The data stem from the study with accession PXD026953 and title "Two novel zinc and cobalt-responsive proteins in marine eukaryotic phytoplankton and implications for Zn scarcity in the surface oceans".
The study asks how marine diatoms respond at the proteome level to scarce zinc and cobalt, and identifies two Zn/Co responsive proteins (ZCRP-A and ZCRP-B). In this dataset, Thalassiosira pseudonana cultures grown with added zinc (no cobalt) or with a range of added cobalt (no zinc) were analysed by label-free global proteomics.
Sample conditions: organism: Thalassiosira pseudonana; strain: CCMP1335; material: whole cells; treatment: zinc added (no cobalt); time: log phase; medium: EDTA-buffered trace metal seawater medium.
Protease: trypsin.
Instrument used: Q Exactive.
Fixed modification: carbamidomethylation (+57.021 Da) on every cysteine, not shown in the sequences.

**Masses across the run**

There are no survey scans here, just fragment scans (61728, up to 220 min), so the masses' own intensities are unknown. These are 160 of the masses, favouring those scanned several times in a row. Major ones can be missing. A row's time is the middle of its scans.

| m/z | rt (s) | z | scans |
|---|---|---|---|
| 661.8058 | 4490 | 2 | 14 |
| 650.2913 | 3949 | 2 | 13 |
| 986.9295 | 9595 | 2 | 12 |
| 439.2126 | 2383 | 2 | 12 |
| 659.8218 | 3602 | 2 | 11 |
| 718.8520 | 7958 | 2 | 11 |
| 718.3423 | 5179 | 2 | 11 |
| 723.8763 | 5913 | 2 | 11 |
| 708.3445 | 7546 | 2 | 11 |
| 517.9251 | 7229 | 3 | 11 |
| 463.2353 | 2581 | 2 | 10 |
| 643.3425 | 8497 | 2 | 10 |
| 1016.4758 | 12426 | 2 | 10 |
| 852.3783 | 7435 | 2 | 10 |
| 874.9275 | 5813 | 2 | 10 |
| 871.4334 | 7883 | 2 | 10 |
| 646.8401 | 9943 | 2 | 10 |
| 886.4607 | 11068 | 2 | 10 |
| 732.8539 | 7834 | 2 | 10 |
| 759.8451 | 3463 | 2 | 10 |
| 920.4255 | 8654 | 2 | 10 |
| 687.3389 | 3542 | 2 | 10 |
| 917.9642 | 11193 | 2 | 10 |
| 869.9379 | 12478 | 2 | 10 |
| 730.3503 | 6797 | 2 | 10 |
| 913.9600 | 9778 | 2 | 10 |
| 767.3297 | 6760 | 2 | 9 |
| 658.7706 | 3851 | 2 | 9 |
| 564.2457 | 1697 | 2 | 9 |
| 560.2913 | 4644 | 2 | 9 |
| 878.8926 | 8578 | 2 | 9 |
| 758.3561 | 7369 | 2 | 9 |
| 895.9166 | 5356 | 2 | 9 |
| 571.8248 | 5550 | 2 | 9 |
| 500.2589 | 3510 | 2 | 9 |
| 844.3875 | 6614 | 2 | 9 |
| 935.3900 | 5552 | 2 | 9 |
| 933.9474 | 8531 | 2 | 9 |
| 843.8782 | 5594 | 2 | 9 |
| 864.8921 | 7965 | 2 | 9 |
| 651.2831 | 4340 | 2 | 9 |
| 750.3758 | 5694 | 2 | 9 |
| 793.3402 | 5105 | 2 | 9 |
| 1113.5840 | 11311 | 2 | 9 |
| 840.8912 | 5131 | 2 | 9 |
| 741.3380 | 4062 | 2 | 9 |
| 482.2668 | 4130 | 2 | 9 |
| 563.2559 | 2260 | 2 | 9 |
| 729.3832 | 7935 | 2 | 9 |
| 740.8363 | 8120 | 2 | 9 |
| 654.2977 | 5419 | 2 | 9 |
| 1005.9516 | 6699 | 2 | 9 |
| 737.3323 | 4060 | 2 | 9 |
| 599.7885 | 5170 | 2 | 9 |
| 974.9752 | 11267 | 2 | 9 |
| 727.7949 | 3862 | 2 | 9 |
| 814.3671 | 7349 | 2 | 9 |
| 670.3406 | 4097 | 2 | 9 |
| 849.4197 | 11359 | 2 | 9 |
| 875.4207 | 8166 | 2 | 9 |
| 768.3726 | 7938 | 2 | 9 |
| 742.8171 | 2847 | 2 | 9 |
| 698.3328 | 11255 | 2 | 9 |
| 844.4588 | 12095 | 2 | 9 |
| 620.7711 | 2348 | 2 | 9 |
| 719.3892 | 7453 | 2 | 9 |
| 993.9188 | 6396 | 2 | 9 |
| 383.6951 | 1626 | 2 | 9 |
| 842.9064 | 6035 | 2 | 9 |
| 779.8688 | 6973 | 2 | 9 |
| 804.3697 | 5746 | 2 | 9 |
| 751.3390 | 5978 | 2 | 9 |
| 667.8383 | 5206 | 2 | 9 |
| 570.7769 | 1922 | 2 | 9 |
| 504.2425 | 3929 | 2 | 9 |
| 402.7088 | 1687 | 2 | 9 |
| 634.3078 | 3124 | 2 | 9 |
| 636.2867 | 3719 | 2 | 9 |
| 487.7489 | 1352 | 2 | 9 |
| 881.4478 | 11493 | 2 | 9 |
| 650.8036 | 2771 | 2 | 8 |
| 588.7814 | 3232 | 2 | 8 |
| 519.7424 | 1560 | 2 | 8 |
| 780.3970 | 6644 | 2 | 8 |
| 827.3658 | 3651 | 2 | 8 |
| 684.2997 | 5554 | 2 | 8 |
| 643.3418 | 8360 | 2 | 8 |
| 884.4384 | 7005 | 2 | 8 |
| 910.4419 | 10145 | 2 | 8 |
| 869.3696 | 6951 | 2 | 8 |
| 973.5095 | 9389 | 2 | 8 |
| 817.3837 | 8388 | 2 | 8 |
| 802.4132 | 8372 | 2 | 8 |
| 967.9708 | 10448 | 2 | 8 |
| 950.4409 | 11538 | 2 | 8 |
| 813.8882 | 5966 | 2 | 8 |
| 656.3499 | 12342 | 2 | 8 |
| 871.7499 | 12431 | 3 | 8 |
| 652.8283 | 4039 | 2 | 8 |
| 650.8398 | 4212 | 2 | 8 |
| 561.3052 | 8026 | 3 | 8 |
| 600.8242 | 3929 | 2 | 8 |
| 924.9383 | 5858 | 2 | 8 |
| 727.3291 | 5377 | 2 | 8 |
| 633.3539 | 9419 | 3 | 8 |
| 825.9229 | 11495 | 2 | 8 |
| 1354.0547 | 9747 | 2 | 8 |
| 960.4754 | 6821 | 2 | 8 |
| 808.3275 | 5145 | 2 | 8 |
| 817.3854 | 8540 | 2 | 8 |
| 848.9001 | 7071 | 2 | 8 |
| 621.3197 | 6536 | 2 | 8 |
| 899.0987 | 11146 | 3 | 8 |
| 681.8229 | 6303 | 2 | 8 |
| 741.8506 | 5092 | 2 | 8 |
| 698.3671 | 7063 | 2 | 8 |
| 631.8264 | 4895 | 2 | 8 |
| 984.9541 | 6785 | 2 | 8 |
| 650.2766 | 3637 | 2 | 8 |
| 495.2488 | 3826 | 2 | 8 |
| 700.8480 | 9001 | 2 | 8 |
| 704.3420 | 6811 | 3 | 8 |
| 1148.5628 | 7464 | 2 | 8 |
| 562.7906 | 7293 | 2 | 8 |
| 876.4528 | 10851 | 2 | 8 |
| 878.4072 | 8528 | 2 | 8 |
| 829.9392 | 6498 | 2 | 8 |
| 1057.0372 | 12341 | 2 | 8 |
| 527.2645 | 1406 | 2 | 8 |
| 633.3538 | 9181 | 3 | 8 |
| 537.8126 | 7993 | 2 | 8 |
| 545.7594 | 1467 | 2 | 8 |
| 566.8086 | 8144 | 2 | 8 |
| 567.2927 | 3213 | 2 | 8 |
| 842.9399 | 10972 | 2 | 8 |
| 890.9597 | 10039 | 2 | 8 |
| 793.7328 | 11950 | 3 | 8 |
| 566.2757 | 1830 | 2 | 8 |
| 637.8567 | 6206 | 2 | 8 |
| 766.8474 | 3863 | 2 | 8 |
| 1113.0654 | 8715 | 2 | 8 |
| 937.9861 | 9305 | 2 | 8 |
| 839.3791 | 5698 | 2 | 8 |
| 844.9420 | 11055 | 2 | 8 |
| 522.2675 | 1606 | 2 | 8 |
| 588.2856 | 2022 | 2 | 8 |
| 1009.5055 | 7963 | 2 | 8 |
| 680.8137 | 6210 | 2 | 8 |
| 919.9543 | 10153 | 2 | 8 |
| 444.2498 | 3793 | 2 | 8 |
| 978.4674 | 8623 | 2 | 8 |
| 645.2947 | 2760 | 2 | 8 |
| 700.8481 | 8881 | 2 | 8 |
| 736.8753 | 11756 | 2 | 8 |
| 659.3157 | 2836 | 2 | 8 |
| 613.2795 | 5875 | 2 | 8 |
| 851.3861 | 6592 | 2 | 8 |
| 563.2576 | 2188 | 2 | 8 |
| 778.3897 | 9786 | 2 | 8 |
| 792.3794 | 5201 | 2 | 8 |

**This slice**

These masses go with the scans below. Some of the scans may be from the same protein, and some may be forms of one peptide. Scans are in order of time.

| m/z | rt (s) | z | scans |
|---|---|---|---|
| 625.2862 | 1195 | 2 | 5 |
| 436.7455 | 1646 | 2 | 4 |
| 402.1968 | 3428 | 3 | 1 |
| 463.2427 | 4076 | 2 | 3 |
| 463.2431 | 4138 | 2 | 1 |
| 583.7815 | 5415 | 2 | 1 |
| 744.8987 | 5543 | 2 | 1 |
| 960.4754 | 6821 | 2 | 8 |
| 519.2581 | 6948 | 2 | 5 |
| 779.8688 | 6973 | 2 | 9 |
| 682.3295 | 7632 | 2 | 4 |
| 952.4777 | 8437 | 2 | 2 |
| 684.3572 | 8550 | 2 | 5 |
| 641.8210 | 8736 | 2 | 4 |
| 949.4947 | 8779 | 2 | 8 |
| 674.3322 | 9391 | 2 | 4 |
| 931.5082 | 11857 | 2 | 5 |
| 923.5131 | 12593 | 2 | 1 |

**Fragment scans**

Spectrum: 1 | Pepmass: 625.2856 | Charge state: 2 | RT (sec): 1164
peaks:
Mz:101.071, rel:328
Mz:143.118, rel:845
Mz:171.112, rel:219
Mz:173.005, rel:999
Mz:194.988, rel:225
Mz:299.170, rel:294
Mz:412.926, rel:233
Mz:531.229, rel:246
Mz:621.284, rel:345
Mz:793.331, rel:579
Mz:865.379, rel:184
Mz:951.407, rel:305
Annotated peaks: 621.284: y5 | 793.331: y7 | 951.407: y9 | 171.112: b2 | 299.170: b3 | 531.229: y10-18^2+ | 143.118: a2 | 101.071: immonium Q
Shortlist:
- AVQSAGDSTEER [0.90]

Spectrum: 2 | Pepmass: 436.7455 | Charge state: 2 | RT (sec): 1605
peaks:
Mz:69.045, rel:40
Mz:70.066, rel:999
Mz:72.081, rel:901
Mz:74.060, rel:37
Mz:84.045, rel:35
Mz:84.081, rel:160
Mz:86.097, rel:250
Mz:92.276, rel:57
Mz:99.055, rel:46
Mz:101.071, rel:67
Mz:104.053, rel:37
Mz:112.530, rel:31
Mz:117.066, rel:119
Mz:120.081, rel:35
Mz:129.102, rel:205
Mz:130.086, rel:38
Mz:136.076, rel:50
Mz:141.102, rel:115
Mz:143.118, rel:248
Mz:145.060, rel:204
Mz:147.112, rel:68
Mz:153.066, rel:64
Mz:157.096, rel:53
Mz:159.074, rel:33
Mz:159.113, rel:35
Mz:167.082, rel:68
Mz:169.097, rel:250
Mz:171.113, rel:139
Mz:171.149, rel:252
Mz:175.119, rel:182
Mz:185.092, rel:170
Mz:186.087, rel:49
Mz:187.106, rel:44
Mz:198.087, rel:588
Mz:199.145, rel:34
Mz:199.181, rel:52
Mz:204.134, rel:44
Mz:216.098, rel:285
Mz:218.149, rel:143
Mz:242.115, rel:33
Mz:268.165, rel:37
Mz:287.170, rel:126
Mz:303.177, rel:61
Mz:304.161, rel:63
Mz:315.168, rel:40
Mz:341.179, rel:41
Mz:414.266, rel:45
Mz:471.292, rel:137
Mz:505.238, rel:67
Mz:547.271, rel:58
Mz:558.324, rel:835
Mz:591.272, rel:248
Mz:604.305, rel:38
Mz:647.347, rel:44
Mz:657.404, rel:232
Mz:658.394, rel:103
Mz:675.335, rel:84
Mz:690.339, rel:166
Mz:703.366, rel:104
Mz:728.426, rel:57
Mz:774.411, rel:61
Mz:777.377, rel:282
Annotated peaks: 147.112: y1 | 218.149: y2 | 414.266: y4 | 471.292: y5 | 558.324: y6 | 728.426: y8 | 145.060: b2 | 216.098: b3 | 315.168: b4 | 129.102: y1-18 | 130.086: y1-17 | 198.087: b3-18 | 117.066: a2 | 287.170: a4 | 143.118: internal-AV-28 | 159.074: internal-SA | 159.113: internal-VS-28 | 169.097: internal-VS-18 | 171.113: internal-AV | 187.106: internal-VS | 242.115: internal-SGP | 268.165: internal-PVA | 341.179: internal-VSGP | 70.066: immonium P | 72.081: immonium V | 84.081: immonium K-17
Shortlist:
- GSAVSGPVAK [0.99]

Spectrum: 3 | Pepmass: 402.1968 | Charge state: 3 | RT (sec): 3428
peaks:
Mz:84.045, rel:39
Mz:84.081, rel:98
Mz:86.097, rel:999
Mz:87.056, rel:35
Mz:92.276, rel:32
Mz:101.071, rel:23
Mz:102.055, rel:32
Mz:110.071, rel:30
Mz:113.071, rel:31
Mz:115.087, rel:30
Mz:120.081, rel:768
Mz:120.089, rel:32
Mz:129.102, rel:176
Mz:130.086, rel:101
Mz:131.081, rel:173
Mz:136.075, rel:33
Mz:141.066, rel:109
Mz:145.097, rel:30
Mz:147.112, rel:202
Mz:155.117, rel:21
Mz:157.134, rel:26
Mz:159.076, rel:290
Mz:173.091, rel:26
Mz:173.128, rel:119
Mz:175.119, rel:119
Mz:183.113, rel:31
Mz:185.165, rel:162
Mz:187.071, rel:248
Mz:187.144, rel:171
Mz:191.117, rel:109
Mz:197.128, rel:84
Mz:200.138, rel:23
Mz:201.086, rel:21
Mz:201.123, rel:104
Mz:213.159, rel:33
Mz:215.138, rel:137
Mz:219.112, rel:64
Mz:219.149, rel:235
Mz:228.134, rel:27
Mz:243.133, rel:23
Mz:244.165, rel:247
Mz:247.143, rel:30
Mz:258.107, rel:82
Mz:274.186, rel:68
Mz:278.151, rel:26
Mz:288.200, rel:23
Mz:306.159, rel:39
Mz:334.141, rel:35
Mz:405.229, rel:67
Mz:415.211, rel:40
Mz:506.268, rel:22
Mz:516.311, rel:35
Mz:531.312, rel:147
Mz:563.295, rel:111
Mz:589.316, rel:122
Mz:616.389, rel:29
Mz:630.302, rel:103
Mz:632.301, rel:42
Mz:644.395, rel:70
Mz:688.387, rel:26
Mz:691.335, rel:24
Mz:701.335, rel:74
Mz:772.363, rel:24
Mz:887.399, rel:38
Annotated peaks: 147.112: y1 | 278.151: y2 | 415.211: y3 | 630.302: y5 | 701.335: y6 | 772.363: y7 | 887.399: y8 | 247.143: b2 | 129.102: y1-18 | 130.086: y1-17 | 219.149: a2 | 258.107: internal-ADA | 84.045: immonium Q-17 | 84.081: immonium K-17 | 101.071: immonium Q | 110.071: immonium H | 120.081: immonium F
Shortlist:
- VFADAASQHMK [0.99]

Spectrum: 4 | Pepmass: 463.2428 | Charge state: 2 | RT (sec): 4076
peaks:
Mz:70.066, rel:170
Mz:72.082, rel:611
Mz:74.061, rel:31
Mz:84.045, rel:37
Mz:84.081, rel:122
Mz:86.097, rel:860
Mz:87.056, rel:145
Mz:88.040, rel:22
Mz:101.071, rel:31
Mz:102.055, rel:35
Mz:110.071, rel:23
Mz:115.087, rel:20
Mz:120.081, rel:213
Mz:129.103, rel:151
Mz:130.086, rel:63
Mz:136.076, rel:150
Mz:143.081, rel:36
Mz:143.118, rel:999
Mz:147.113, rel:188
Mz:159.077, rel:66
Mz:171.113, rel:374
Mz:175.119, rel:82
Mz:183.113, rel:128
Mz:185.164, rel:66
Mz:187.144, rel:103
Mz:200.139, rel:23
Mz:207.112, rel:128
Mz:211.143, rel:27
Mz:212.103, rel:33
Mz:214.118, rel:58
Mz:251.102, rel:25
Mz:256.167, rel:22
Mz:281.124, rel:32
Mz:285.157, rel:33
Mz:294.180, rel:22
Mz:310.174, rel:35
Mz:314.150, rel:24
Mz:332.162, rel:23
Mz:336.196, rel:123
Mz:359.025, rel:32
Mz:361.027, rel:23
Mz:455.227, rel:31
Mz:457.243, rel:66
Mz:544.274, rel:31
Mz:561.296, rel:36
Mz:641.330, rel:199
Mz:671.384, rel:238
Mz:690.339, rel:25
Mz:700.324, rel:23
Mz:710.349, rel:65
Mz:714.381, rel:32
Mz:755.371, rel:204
Annotated peaks: 147.113: y1 | 310.174: y2 | 457.243: y3 | 544.274: y4 | 641.330: y5 | 755.371: y6 | 171.113: b2 | 285.157: b3 | 129.103: y1-18 | 130.086: y1-17 | 143.118: a2 | 212.103: internal-NP | 214.118: internal-VN | 314.150: internal-PSF-18 | 332.162: internal-PSF | 70.066: immonium P | 72.082: immonium V | 84.081: immonium K-17 | 87.056: immonium N | 120.081: immonium F | 136.076: immonium Y
Shortlist:
- AVNPSFYK [0.99]

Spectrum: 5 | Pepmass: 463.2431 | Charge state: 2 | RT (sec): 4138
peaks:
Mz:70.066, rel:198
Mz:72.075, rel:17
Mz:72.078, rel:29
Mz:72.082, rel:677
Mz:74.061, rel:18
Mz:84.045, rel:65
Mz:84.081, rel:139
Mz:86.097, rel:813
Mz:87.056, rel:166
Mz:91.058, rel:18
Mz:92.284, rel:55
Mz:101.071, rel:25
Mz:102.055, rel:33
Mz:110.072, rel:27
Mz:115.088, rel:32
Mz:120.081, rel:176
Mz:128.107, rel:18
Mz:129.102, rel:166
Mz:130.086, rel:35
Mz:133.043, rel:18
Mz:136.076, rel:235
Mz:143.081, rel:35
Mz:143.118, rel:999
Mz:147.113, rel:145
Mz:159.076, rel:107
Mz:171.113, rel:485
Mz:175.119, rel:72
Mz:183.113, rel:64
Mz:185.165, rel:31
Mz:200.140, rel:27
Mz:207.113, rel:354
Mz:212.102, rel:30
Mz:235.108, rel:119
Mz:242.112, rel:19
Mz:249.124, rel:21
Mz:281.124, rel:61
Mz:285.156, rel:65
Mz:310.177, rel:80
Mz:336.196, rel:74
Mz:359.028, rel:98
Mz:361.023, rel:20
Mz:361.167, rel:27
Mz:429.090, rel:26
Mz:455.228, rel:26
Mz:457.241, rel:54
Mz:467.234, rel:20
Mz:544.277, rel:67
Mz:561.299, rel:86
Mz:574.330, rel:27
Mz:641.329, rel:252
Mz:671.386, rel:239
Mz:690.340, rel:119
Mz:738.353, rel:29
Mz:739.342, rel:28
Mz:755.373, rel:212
The same precursor as scan 4. Recurring here: scan 4's b2, b3, y1, y2, y3, y4, y5 and y6.
Annotated peaks: 147.113: y1 | 310.177: y2 | 457.241: y3 | 544.277: y4 | 641.329: y5 | 755.373: y6 | 171.113: b2 | 285.156: b3 | 129.102: y1-18 | 130.086: y1-17 | 738.353: y6-17 | 143.118: a2 | 207.113: internal-SF-28 | 212.102: internal-NP | 235.108: internal-SF | 70.066: immonium P | 72.082: immonium V | 84.081: immonium K-17 | 87.056: immonium N | 120.081: immonium F | 136.076: immonium Y
Shortlist:
- AVNPSFYK [0.99]

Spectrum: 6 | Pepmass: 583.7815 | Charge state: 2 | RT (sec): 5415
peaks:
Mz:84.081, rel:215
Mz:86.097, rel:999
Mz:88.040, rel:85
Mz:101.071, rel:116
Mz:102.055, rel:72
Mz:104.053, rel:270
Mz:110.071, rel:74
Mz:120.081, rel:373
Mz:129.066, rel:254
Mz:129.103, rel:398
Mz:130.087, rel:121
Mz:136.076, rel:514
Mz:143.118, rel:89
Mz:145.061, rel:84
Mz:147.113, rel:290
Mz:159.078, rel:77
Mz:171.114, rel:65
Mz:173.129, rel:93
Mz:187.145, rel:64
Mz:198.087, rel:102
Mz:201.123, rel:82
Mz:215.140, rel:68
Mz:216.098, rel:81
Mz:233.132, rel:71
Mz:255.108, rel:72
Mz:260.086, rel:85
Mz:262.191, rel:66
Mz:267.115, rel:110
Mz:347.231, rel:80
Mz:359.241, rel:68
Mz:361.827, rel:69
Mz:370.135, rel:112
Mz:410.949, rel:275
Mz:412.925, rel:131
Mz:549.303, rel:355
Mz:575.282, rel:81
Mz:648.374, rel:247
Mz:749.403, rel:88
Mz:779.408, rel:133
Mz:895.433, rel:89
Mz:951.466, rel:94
Annotated peaks: 147.113: y1 | 347.231: y3 | 549.303: y5 | 648.374: y6 | 779.408: y7 | 951.466: y9 | 129.066: b2 | 216.098: b3 | 129.103: y1-18 | 130.087: y1-17 | 198.087: b3-18 | 255.108: b4-18 | 370.135: b5-18 | 101.071: a2 | 145.061: internal-GS | 159.078: internal-AS | 173.129: internal-SI-28 | 201.123: internal-SI | 260.086: internal-SGD | 84.081: immonium K-17 | 86.097: immonium L/I | 88.040: immonium D | 104.053: immonium M
Shortlist:
- AGSGDMVMASIK [0.99]

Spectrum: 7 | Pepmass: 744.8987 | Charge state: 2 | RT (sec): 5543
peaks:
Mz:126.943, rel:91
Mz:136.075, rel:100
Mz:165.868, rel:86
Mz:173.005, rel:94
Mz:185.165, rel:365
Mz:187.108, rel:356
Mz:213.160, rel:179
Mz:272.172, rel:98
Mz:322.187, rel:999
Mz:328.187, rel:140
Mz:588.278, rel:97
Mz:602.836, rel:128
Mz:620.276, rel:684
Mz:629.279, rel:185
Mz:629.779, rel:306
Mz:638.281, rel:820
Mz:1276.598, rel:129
Annotated peaks: no ion series assigned
Shortlist: not identified

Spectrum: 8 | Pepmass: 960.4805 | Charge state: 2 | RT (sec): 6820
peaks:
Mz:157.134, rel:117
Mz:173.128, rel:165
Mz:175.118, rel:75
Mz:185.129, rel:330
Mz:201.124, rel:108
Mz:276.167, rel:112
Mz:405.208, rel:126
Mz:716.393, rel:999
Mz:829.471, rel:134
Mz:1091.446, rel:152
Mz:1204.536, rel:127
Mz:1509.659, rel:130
Annotated peaks: 175.118: y1 | 276.167: y2 | 405.208: y3 | 716.393: y6 | 829.471: y7 | 185.129: b2 | 1091.446: b11 | 1204.536: b12 | 157.134: a2
Shortlist:
- AIVGADTSDM[Oxidation]NLPTLETR [0.90]

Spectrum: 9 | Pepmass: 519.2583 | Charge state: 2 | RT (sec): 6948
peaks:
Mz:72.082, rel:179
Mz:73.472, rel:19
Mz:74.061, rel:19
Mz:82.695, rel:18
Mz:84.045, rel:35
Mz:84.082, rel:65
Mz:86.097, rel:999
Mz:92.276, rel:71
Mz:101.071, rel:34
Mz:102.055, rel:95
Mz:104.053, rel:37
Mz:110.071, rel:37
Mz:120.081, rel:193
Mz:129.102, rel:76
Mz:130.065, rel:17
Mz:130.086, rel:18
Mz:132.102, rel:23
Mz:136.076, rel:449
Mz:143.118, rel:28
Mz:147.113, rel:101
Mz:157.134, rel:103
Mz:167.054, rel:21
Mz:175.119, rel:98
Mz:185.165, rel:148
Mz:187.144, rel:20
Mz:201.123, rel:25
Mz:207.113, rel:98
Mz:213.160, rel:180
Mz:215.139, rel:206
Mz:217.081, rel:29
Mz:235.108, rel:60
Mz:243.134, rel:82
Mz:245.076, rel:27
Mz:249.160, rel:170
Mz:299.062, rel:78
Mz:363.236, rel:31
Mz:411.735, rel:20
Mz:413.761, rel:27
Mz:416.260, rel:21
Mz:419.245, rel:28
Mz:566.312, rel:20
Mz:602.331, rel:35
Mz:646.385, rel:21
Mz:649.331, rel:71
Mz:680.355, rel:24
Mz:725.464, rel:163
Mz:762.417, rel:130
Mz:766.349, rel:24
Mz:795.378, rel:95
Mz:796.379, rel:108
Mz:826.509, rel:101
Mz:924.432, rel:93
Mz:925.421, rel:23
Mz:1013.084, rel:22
Annotated peaks: 175.119: y1 | 419.245: y3 | 566.312: y4 | 680.355: y5 | 795.378: y6 | 924.432: y7 | 243.134: b2 | 215.139: a2 | 84.045: immonium E-18 | 86.097: immonium L/I | 102.055: immonium E | 104.053: immonium M | 120.081: immonium F
Shortlist:
- LEDNFLMR [0.99]

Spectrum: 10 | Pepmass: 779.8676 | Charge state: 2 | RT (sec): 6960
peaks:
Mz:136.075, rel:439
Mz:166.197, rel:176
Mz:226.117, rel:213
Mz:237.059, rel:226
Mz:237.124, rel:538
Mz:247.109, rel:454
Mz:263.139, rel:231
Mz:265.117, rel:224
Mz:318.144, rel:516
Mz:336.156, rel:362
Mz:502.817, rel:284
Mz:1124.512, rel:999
Annotated peaks: 1124.512: y10 | 265.117: b2 | 336.156: b3 | 247.109: b2-18 | 318.144: b3-18 | 237.124: a2 | 136.075: immonium Y
Shortlist:
- YTAVTDDEALEGFK [0.60]

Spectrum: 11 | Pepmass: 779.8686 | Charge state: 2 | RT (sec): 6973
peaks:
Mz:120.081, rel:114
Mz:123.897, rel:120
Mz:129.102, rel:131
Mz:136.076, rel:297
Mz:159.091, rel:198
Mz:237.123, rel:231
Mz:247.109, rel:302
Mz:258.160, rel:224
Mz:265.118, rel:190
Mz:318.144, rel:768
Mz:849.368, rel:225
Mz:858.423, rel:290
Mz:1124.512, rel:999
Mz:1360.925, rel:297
Annotated peaks: 1124.512: y10 | 265.118: b2 | 129.102: y1-18 | 247.109: b2-18 | 318.144: b3-18 | 237.123: a2 | 120.081: immonium F | 136.076: immonium Y
Shortlist:
- YTAVTDDEALEGFK [0.60]

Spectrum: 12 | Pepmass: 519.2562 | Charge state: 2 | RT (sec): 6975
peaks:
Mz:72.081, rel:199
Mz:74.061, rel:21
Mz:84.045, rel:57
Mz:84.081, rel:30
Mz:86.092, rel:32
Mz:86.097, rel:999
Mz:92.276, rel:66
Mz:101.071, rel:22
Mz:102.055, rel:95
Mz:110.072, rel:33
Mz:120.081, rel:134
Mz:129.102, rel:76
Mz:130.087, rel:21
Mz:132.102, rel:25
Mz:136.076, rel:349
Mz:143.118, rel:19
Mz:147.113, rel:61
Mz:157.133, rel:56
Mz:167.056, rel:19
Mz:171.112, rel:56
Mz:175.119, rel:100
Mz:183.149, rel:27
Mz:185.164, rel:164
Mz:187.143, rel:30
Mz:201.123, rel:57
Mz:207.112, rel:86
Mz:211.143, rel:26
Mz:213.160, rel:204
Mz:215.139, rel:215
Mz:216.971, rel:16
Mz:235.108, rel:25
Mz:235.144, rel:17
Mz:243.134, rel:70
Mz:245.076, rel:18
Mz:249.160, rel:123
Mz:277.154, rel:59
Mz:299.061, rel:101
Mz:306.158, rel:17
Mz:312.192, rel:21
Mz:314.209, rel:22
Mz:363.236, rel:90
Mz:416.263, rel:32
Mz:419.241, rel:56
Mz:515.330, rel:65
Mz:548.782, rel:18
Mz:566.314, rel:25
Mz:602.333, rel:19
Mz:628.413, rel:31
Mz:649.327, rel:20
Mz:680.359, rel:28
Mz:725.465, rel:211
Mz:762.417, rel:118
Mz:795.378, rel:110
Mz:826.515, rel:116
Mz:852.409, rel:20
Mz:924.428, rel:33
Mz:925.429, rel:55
The same precursor as scan 9 and at about the same time. The peaks in common include scan 9's b2, y1, y3, y4, y5, y6 and y7.
Annotated peaks: 175.119: y1 | 306.158: y2 | 419.241: y3 | 566.314: y4 | 680.359: y5 | 795.378: y6 | 924.428: y7 | 243.134: b2 | 215.139: a2 | 84.045: immonium E-18 | 86.097: immonium L/I | 102.055: immonium E | 120.081: immonium F
Shortlist:
- LEDNFLMR [0.99]
Likely also present: LVTPLVLQR (2+, m/z 519.84): 213.160: b2 | 314.209: b3 | 416.263: y3 | 515.330: y4 | 628.413: y5 | 725.465: y6 | 826.515: y7

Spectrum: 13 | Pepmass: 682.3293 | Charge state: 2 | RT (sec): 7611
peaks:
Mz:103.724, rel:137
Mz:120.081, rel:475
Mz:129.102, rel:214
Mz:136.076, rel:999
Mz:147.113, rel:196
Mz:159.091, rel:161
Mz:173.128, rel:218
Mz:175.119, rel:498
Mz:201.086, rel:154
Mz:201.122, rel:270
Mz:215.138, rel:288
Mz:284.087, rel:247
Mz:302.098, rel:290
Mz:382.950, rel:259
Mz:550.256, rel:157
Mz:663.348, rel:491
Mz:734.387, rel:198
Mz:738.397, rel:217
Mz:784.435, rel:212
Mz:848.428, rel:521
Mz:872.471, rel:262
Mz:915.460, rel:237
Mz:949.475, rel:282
Annotated peaks: 175.119: y1 | 663.348: y5 | 734.387: y6 | 848.428: y7 | 949.475: y8 | 302.098: b3 | 784.435: y7-64 | 284.087: b3-18
Shortlist:
- EGDLTNALDM[Oxidation]IR [0.99]

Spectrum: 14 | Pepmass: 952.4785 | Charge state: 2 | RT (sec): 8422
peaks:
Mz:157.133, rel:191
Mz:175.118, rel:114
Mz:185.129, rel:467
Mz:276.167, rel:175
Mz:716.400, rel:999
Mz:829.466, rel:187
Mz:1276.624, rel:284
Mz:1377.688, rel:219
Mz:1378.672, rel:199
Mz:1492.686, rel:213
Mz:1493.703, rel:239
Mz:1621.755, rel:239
Compared with scan 8, the neutral mass is about 16.00 Da lighter. Shared peaks include that scan's b2, y1, y2, y6 and y7.
Annotated peaks: 175.118: y1 | 276.167: y2 | 716.400: y6 | 829.466: y7 | 1276.624: y11 | 1377.688: y12 | 1492.686: y13 | 185.129: b2 | 157.133: a2
Shortlist:
- AIVGADTSDMNLPTLETR [0.90]

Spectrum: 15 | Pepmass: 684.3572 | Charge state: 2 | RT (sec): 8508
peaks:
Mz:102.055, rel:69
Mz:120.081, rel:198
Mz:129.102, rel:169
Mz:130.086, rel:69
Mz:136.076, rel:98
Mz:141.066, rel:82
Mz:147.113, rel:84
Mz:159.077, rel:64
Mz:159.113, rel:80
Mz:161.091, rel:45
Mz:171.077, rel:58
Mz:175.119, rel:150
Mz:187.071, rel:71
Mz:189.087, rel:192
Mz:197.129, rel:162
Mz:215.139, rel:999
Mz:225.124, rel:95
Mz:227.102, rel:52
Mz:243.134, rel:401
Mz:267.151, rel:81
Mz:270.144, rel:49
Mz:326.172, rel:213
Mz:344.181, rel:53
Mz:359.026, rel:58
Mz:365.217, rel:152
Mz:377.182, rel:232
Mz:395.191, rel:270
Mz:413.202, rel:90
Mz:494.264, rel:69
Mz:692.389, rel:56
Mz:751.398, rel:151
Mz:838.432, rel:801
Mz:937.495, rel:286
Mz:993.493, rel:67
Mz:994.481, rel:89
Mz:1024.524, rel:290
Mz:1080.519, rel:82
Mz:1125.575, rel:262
Annotated peaks: 147.113: y1 | 365.217: y3 | 751.398: y7 | 838.432: y8 | 937.495: y9 | 1024.524: y10 | 1125.575: y11 | 243.134: b2 | 344.181: b3 | 129.102: y1-18 | 130.086: y1-17 | 225.124: b2-18 | 326.172: b3-18 | 413.202: b4-18 | 102.055: a1 | 215.139: a2 | 141.066: internal-SA-18 | 159.077: internal-SA | 161.091: internal-TS-28 | 171.077: internal-TS-18 | 189.087: internal-TS | 120.081: immonium F
Shortlist:
- ELTSVSSALDFAK [0.99]

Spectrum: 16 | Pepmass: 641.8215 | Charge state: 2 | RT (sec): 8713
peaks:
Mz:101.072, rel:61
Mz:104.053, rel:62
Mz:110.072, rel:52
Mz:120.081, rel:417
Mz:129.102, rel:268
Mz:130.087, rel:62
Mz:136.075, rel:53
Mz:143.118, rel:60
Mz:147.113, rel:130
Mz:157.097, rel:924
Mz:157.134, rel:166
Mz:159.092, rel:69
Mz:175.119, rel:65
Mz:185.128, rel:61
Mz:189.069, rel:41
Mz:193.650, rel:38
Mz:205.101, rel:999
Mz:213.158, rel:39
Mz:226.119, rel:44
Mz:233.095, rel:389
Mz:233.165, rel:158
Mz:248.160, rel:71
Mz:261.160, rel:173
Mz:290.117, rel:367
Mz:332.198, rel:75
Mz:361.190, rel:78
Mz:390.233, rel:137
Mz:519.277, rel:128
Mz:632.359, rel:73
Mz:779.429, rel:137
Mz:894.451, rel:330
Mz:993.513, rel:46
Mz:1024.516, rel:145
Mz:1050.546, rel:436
Annotated peaks: 147.113: y1 | 248.160: y2 | 390.233: y4 | 519.277: y5 | 632.359: y6 | 779.429: y7 | 894.451: y8 | 1050.546: y10 | 233.095: b2 | 290.117: b3 | 129.102: y1-18 | 130.087: y1-17 | 205.101: a2 | 157.097: internal-GV | 189.069: internal-MG | 233.165: internal-FI-28 | 261.160: internal-FI | 104.053: immonium M | 120.081: immonium F
Shortlist:
- TMGVDFIEAATK [0.99]

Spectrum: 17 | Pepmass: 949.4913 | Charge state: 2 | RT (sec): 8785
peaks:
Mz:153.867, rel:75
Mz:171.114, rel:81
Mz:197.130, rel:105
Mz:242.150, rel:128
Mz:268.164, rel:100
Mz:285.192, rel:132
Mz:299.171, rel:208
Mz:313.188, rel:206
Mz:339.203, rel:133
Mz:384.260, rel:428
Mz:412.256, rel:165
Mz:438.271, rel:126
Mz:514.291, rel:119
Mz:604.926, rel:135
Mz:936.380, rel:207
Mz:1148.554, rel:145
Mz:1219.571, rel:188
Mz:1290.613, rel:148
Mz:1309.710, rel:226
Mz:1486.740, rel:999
Annotated peaks: 936.380: y9 | 1148.554: y11 | 1219.571: y12 | 1290.613: y13 | 1486.740: y15 | 171.114: b2 | 242.150: b3 | 299.171: b4 | 412.256: b5 | 384.260: a5 | 197.130: internal-PV | 268.164: internal-GLP | 313.188: internal-AAGL | 339.203: internal-AGLP | 438.271: internal-PVAAV
Shortlist:
- VAAGLPVAAVINCADNSGAK [0.90]

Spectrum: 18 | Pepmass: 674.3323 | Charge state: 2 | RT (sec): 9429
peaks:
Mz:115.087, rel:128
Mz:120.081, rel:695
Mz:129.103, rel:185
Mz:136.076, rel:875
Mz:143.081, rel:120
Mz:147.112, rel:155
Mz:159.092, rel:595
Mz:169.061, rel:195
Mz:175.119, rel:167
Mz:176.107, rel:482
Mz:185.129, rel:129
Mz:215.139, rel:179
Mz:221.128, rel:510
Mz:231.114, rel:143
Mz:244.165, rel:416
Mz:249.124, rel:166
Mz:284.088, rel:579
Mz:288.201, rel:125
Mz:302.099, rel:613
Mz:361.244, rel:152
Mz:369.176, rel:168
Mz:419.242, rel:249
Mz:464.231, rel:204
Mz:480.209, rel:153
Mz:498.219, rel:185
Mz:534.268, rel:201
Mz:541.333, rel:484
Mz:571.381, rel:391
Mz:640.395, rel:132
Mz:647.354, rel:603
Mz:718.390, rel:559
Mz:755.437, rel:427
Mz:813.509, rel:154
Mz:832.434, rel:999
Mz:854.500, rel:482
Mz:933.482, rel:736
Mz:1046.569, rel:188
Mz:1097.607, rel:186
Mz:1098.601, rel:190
Compared with scan 13, this peptide measures about 15.99 Da lighter. Recurring here: that scan's b3 and y1. Shifted by that mass: scan 13's y5 to 647.354, y6 to 718.390, y7 to 832.434, y8 to 933.482.
Annotated peaks: 175.119: y1 | 288.201: y2 | 419.242: y3 | 534.268: y4 | 647.354: y5 | 718.390: y6 | 832.434: y7 | 933.482: y8 | 1046.569: y9 | 302.099: b3 | 169.061: b2-18 | 284.088: b3-18 | 498.219: b5-18 | 185.129: internal-AL | 215.139: internal-LT
Shortlist:
- EGDLTNALDMIR [0.99]

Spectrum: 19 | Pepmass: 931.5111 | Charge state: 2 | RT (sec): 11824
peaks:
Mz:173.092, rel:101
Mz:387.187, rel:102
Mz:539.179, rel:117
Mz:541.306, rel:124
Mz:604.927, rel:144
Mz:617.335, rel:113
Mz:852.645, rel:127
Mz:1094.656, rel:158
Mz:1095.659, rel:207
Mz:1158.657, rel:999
Annotated peaks: 1158.657: y10 | 173.092: b2 | 387.187: b4 | 1094.656: y10-64 | 1095.659: y10-64 iso1
Shortlist:
- TAVDFGIPLLTNM[Oxidation]NLVK [0.60]

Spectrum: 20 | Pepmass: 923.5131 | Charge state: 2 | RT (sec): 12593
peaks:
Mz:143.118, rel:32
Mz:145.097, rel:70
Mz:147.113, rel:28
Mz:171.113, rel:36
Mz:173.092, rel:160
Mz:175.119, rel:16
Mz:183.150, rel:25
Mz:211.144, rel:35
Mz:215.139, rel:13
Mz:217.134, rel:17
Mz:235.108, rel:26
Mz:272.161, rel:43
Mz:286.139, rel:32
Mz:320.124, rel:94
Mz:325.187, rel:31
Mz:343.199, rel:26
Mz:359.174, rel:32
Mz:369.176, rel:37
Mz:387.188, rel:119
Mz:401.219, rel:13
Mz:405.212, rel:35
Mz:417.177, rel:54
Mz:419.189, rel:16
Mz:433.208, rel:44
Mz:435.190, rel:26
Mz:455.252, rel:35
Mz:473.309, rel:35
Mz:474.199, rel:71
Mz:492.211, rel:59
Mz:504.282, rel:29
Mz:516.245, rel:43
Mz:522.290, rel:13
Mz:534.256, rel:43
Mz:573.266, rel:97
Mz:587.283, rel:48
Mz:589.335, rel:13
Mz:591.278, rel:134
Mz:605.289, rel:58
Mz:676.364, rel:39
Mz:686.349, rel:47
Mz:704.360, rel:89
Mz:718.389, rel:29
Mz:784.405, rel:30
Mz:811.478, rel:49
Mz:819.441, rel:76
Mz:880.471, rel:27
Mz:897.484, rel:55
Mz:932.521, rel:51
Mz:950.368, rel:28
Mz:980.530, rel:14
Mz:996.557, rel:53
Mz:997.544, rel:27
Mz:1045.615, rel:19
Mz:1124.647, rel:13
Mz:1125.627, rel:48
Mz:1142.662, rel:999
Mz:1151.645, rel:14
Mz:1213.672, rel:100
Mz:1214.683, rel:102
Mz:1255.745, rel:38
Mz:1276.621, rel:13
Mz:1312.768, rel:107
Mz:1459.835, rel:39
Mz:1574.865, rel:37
Annotated peaks: 147.113: y1 | 473.309: y4 | 718.389: y6 | 819.441: y7 | 932.521: y8 | 1045.615: y9 | 1142.662: y10 | 1255.745: y11 | 1312.768: y12 | 1459.835: y13 | 1574.865: y14 | 173.092: b2 | 272.161: b3 | 387.188: b4 | 534.256: b5 | 591.278: b6 | 704.360: b7 | 1124.647: y10-18 | 1125.627: y10-17 | 369.176: b4-18 | 516.245: b5-18 | 573.266: b6-18 | 686.349: b7-18 | 145.097: a2 | 676.364: a7 | 143.118: internal-AV-28 | 171.113: internal-AV | 183.150: internal-IP-28 | 211.144: internal-IP | 215.139: internal-LT | 286.139: internal-AVD | 320.124: internal-DFG | 359.174: internal-MNL | 433.208: internal-AVDF
Shortlist:
- TAVDFGIPLLTNMNLVK [0.99]

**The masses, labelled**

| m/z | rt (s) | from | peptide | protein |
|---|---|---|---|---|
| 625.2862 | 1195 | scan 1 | AVQSAGDSTEER | trpAB |
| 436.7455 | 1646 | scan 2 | GSAVSGPVAK | rpl23 |
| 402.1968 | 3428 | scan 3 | VFADAASQHMK | Carbamoyl phosphate synthase arginine-specific large chain (B8BZG0) |
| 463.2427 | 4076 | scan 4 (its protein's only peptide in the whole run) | AVNPSFYK | Uncharacterized protein (B8BQN0) (rests on one peptide) |
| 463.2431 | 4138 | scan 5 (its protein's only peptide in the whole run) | AVNPSFYK | Uncharacterized protein (B8BQN0) (rests on one peptide) |
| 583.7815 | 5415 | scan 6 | AGSGDMVMASIK | rpl23 |
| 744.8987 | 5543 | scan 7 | no label | - |
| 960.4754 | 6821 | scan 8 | AIVGADTSDM[Oxidation]NLPTLETR | Carbamoyl phosphate synthase arginine-specific large chain (B8BZG0) |
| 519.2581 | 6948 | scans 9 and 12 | LEDNFLMR | Carbamoyl phosphate synthase arginine-specific large chain (B8BZG0) |
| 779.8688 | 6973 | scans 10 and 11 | YTAVTDDEALEGFK (uncertain) | trpAB, if the peptide is right |
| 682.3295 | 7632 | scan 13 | EGDLTNALDM[Oxidation]IR | Carbamoyl phosphate synthase arginine-specific large chain (B8BZG0) |
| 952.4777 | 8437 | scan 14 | AIVGADTSDMNLPTLETR | Carbamoyl phosphate synthase arginine-specific large chain (B8BZG0) |
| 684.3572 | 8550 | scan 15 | ELTSVSSALDFAK | Carbamoyl phosphate synthase arginine-specific large chain (B8BZG0) |
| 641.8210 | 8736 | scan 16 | TMGVDFIEAATK | Carbamoyl phosphate synthase arginine-specific large chain (B8BZG0) |
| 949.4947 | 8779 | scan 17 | VAAGLPVAAVINCADNSGAK | rpl23 |
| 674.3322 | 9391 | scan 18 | EGDLTNALDMIR | Carbamoyl phosphate synthase arginine-specific large chain (B8BZG0) |
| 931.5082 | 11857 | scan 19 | TAVDFGIPLLTNM[Oxidation]NLVK (uncertain) | Carbamoyl phosphate synthase arginine-specific large chain (B8BZG0), if the peptide is right |
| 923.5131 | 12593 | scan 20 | TAVDFGIPLLTNMNLVK | Carbamoyl phosphate synthase arginine-specific large chain (B8BZG0) |

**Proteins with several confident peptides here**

- Scans 2, 6 and 17: 3 peptides of Protein 23 of the large ribosomal subunit (rpl23, B8C9Z4, Thalassiosira pseudonana). These scans cover residues 21-40, 60-71 and 119-128 of its 145 residues.
- Scans 3, 8, 9, 12, 13, 14, 15, 16, 18 and 20: 7 peptides of Carbamoyl phosphate synthase arginine-specific large chain (THAPSDRAFT_40323, B8BZG0, Thalassiosira pseudonana). These scans cover residues 1082-1094, 1244-1273, 1389-1400, 1418-1425 and 1427-1454 of its 1485 residues. Scan 19 may belong here too.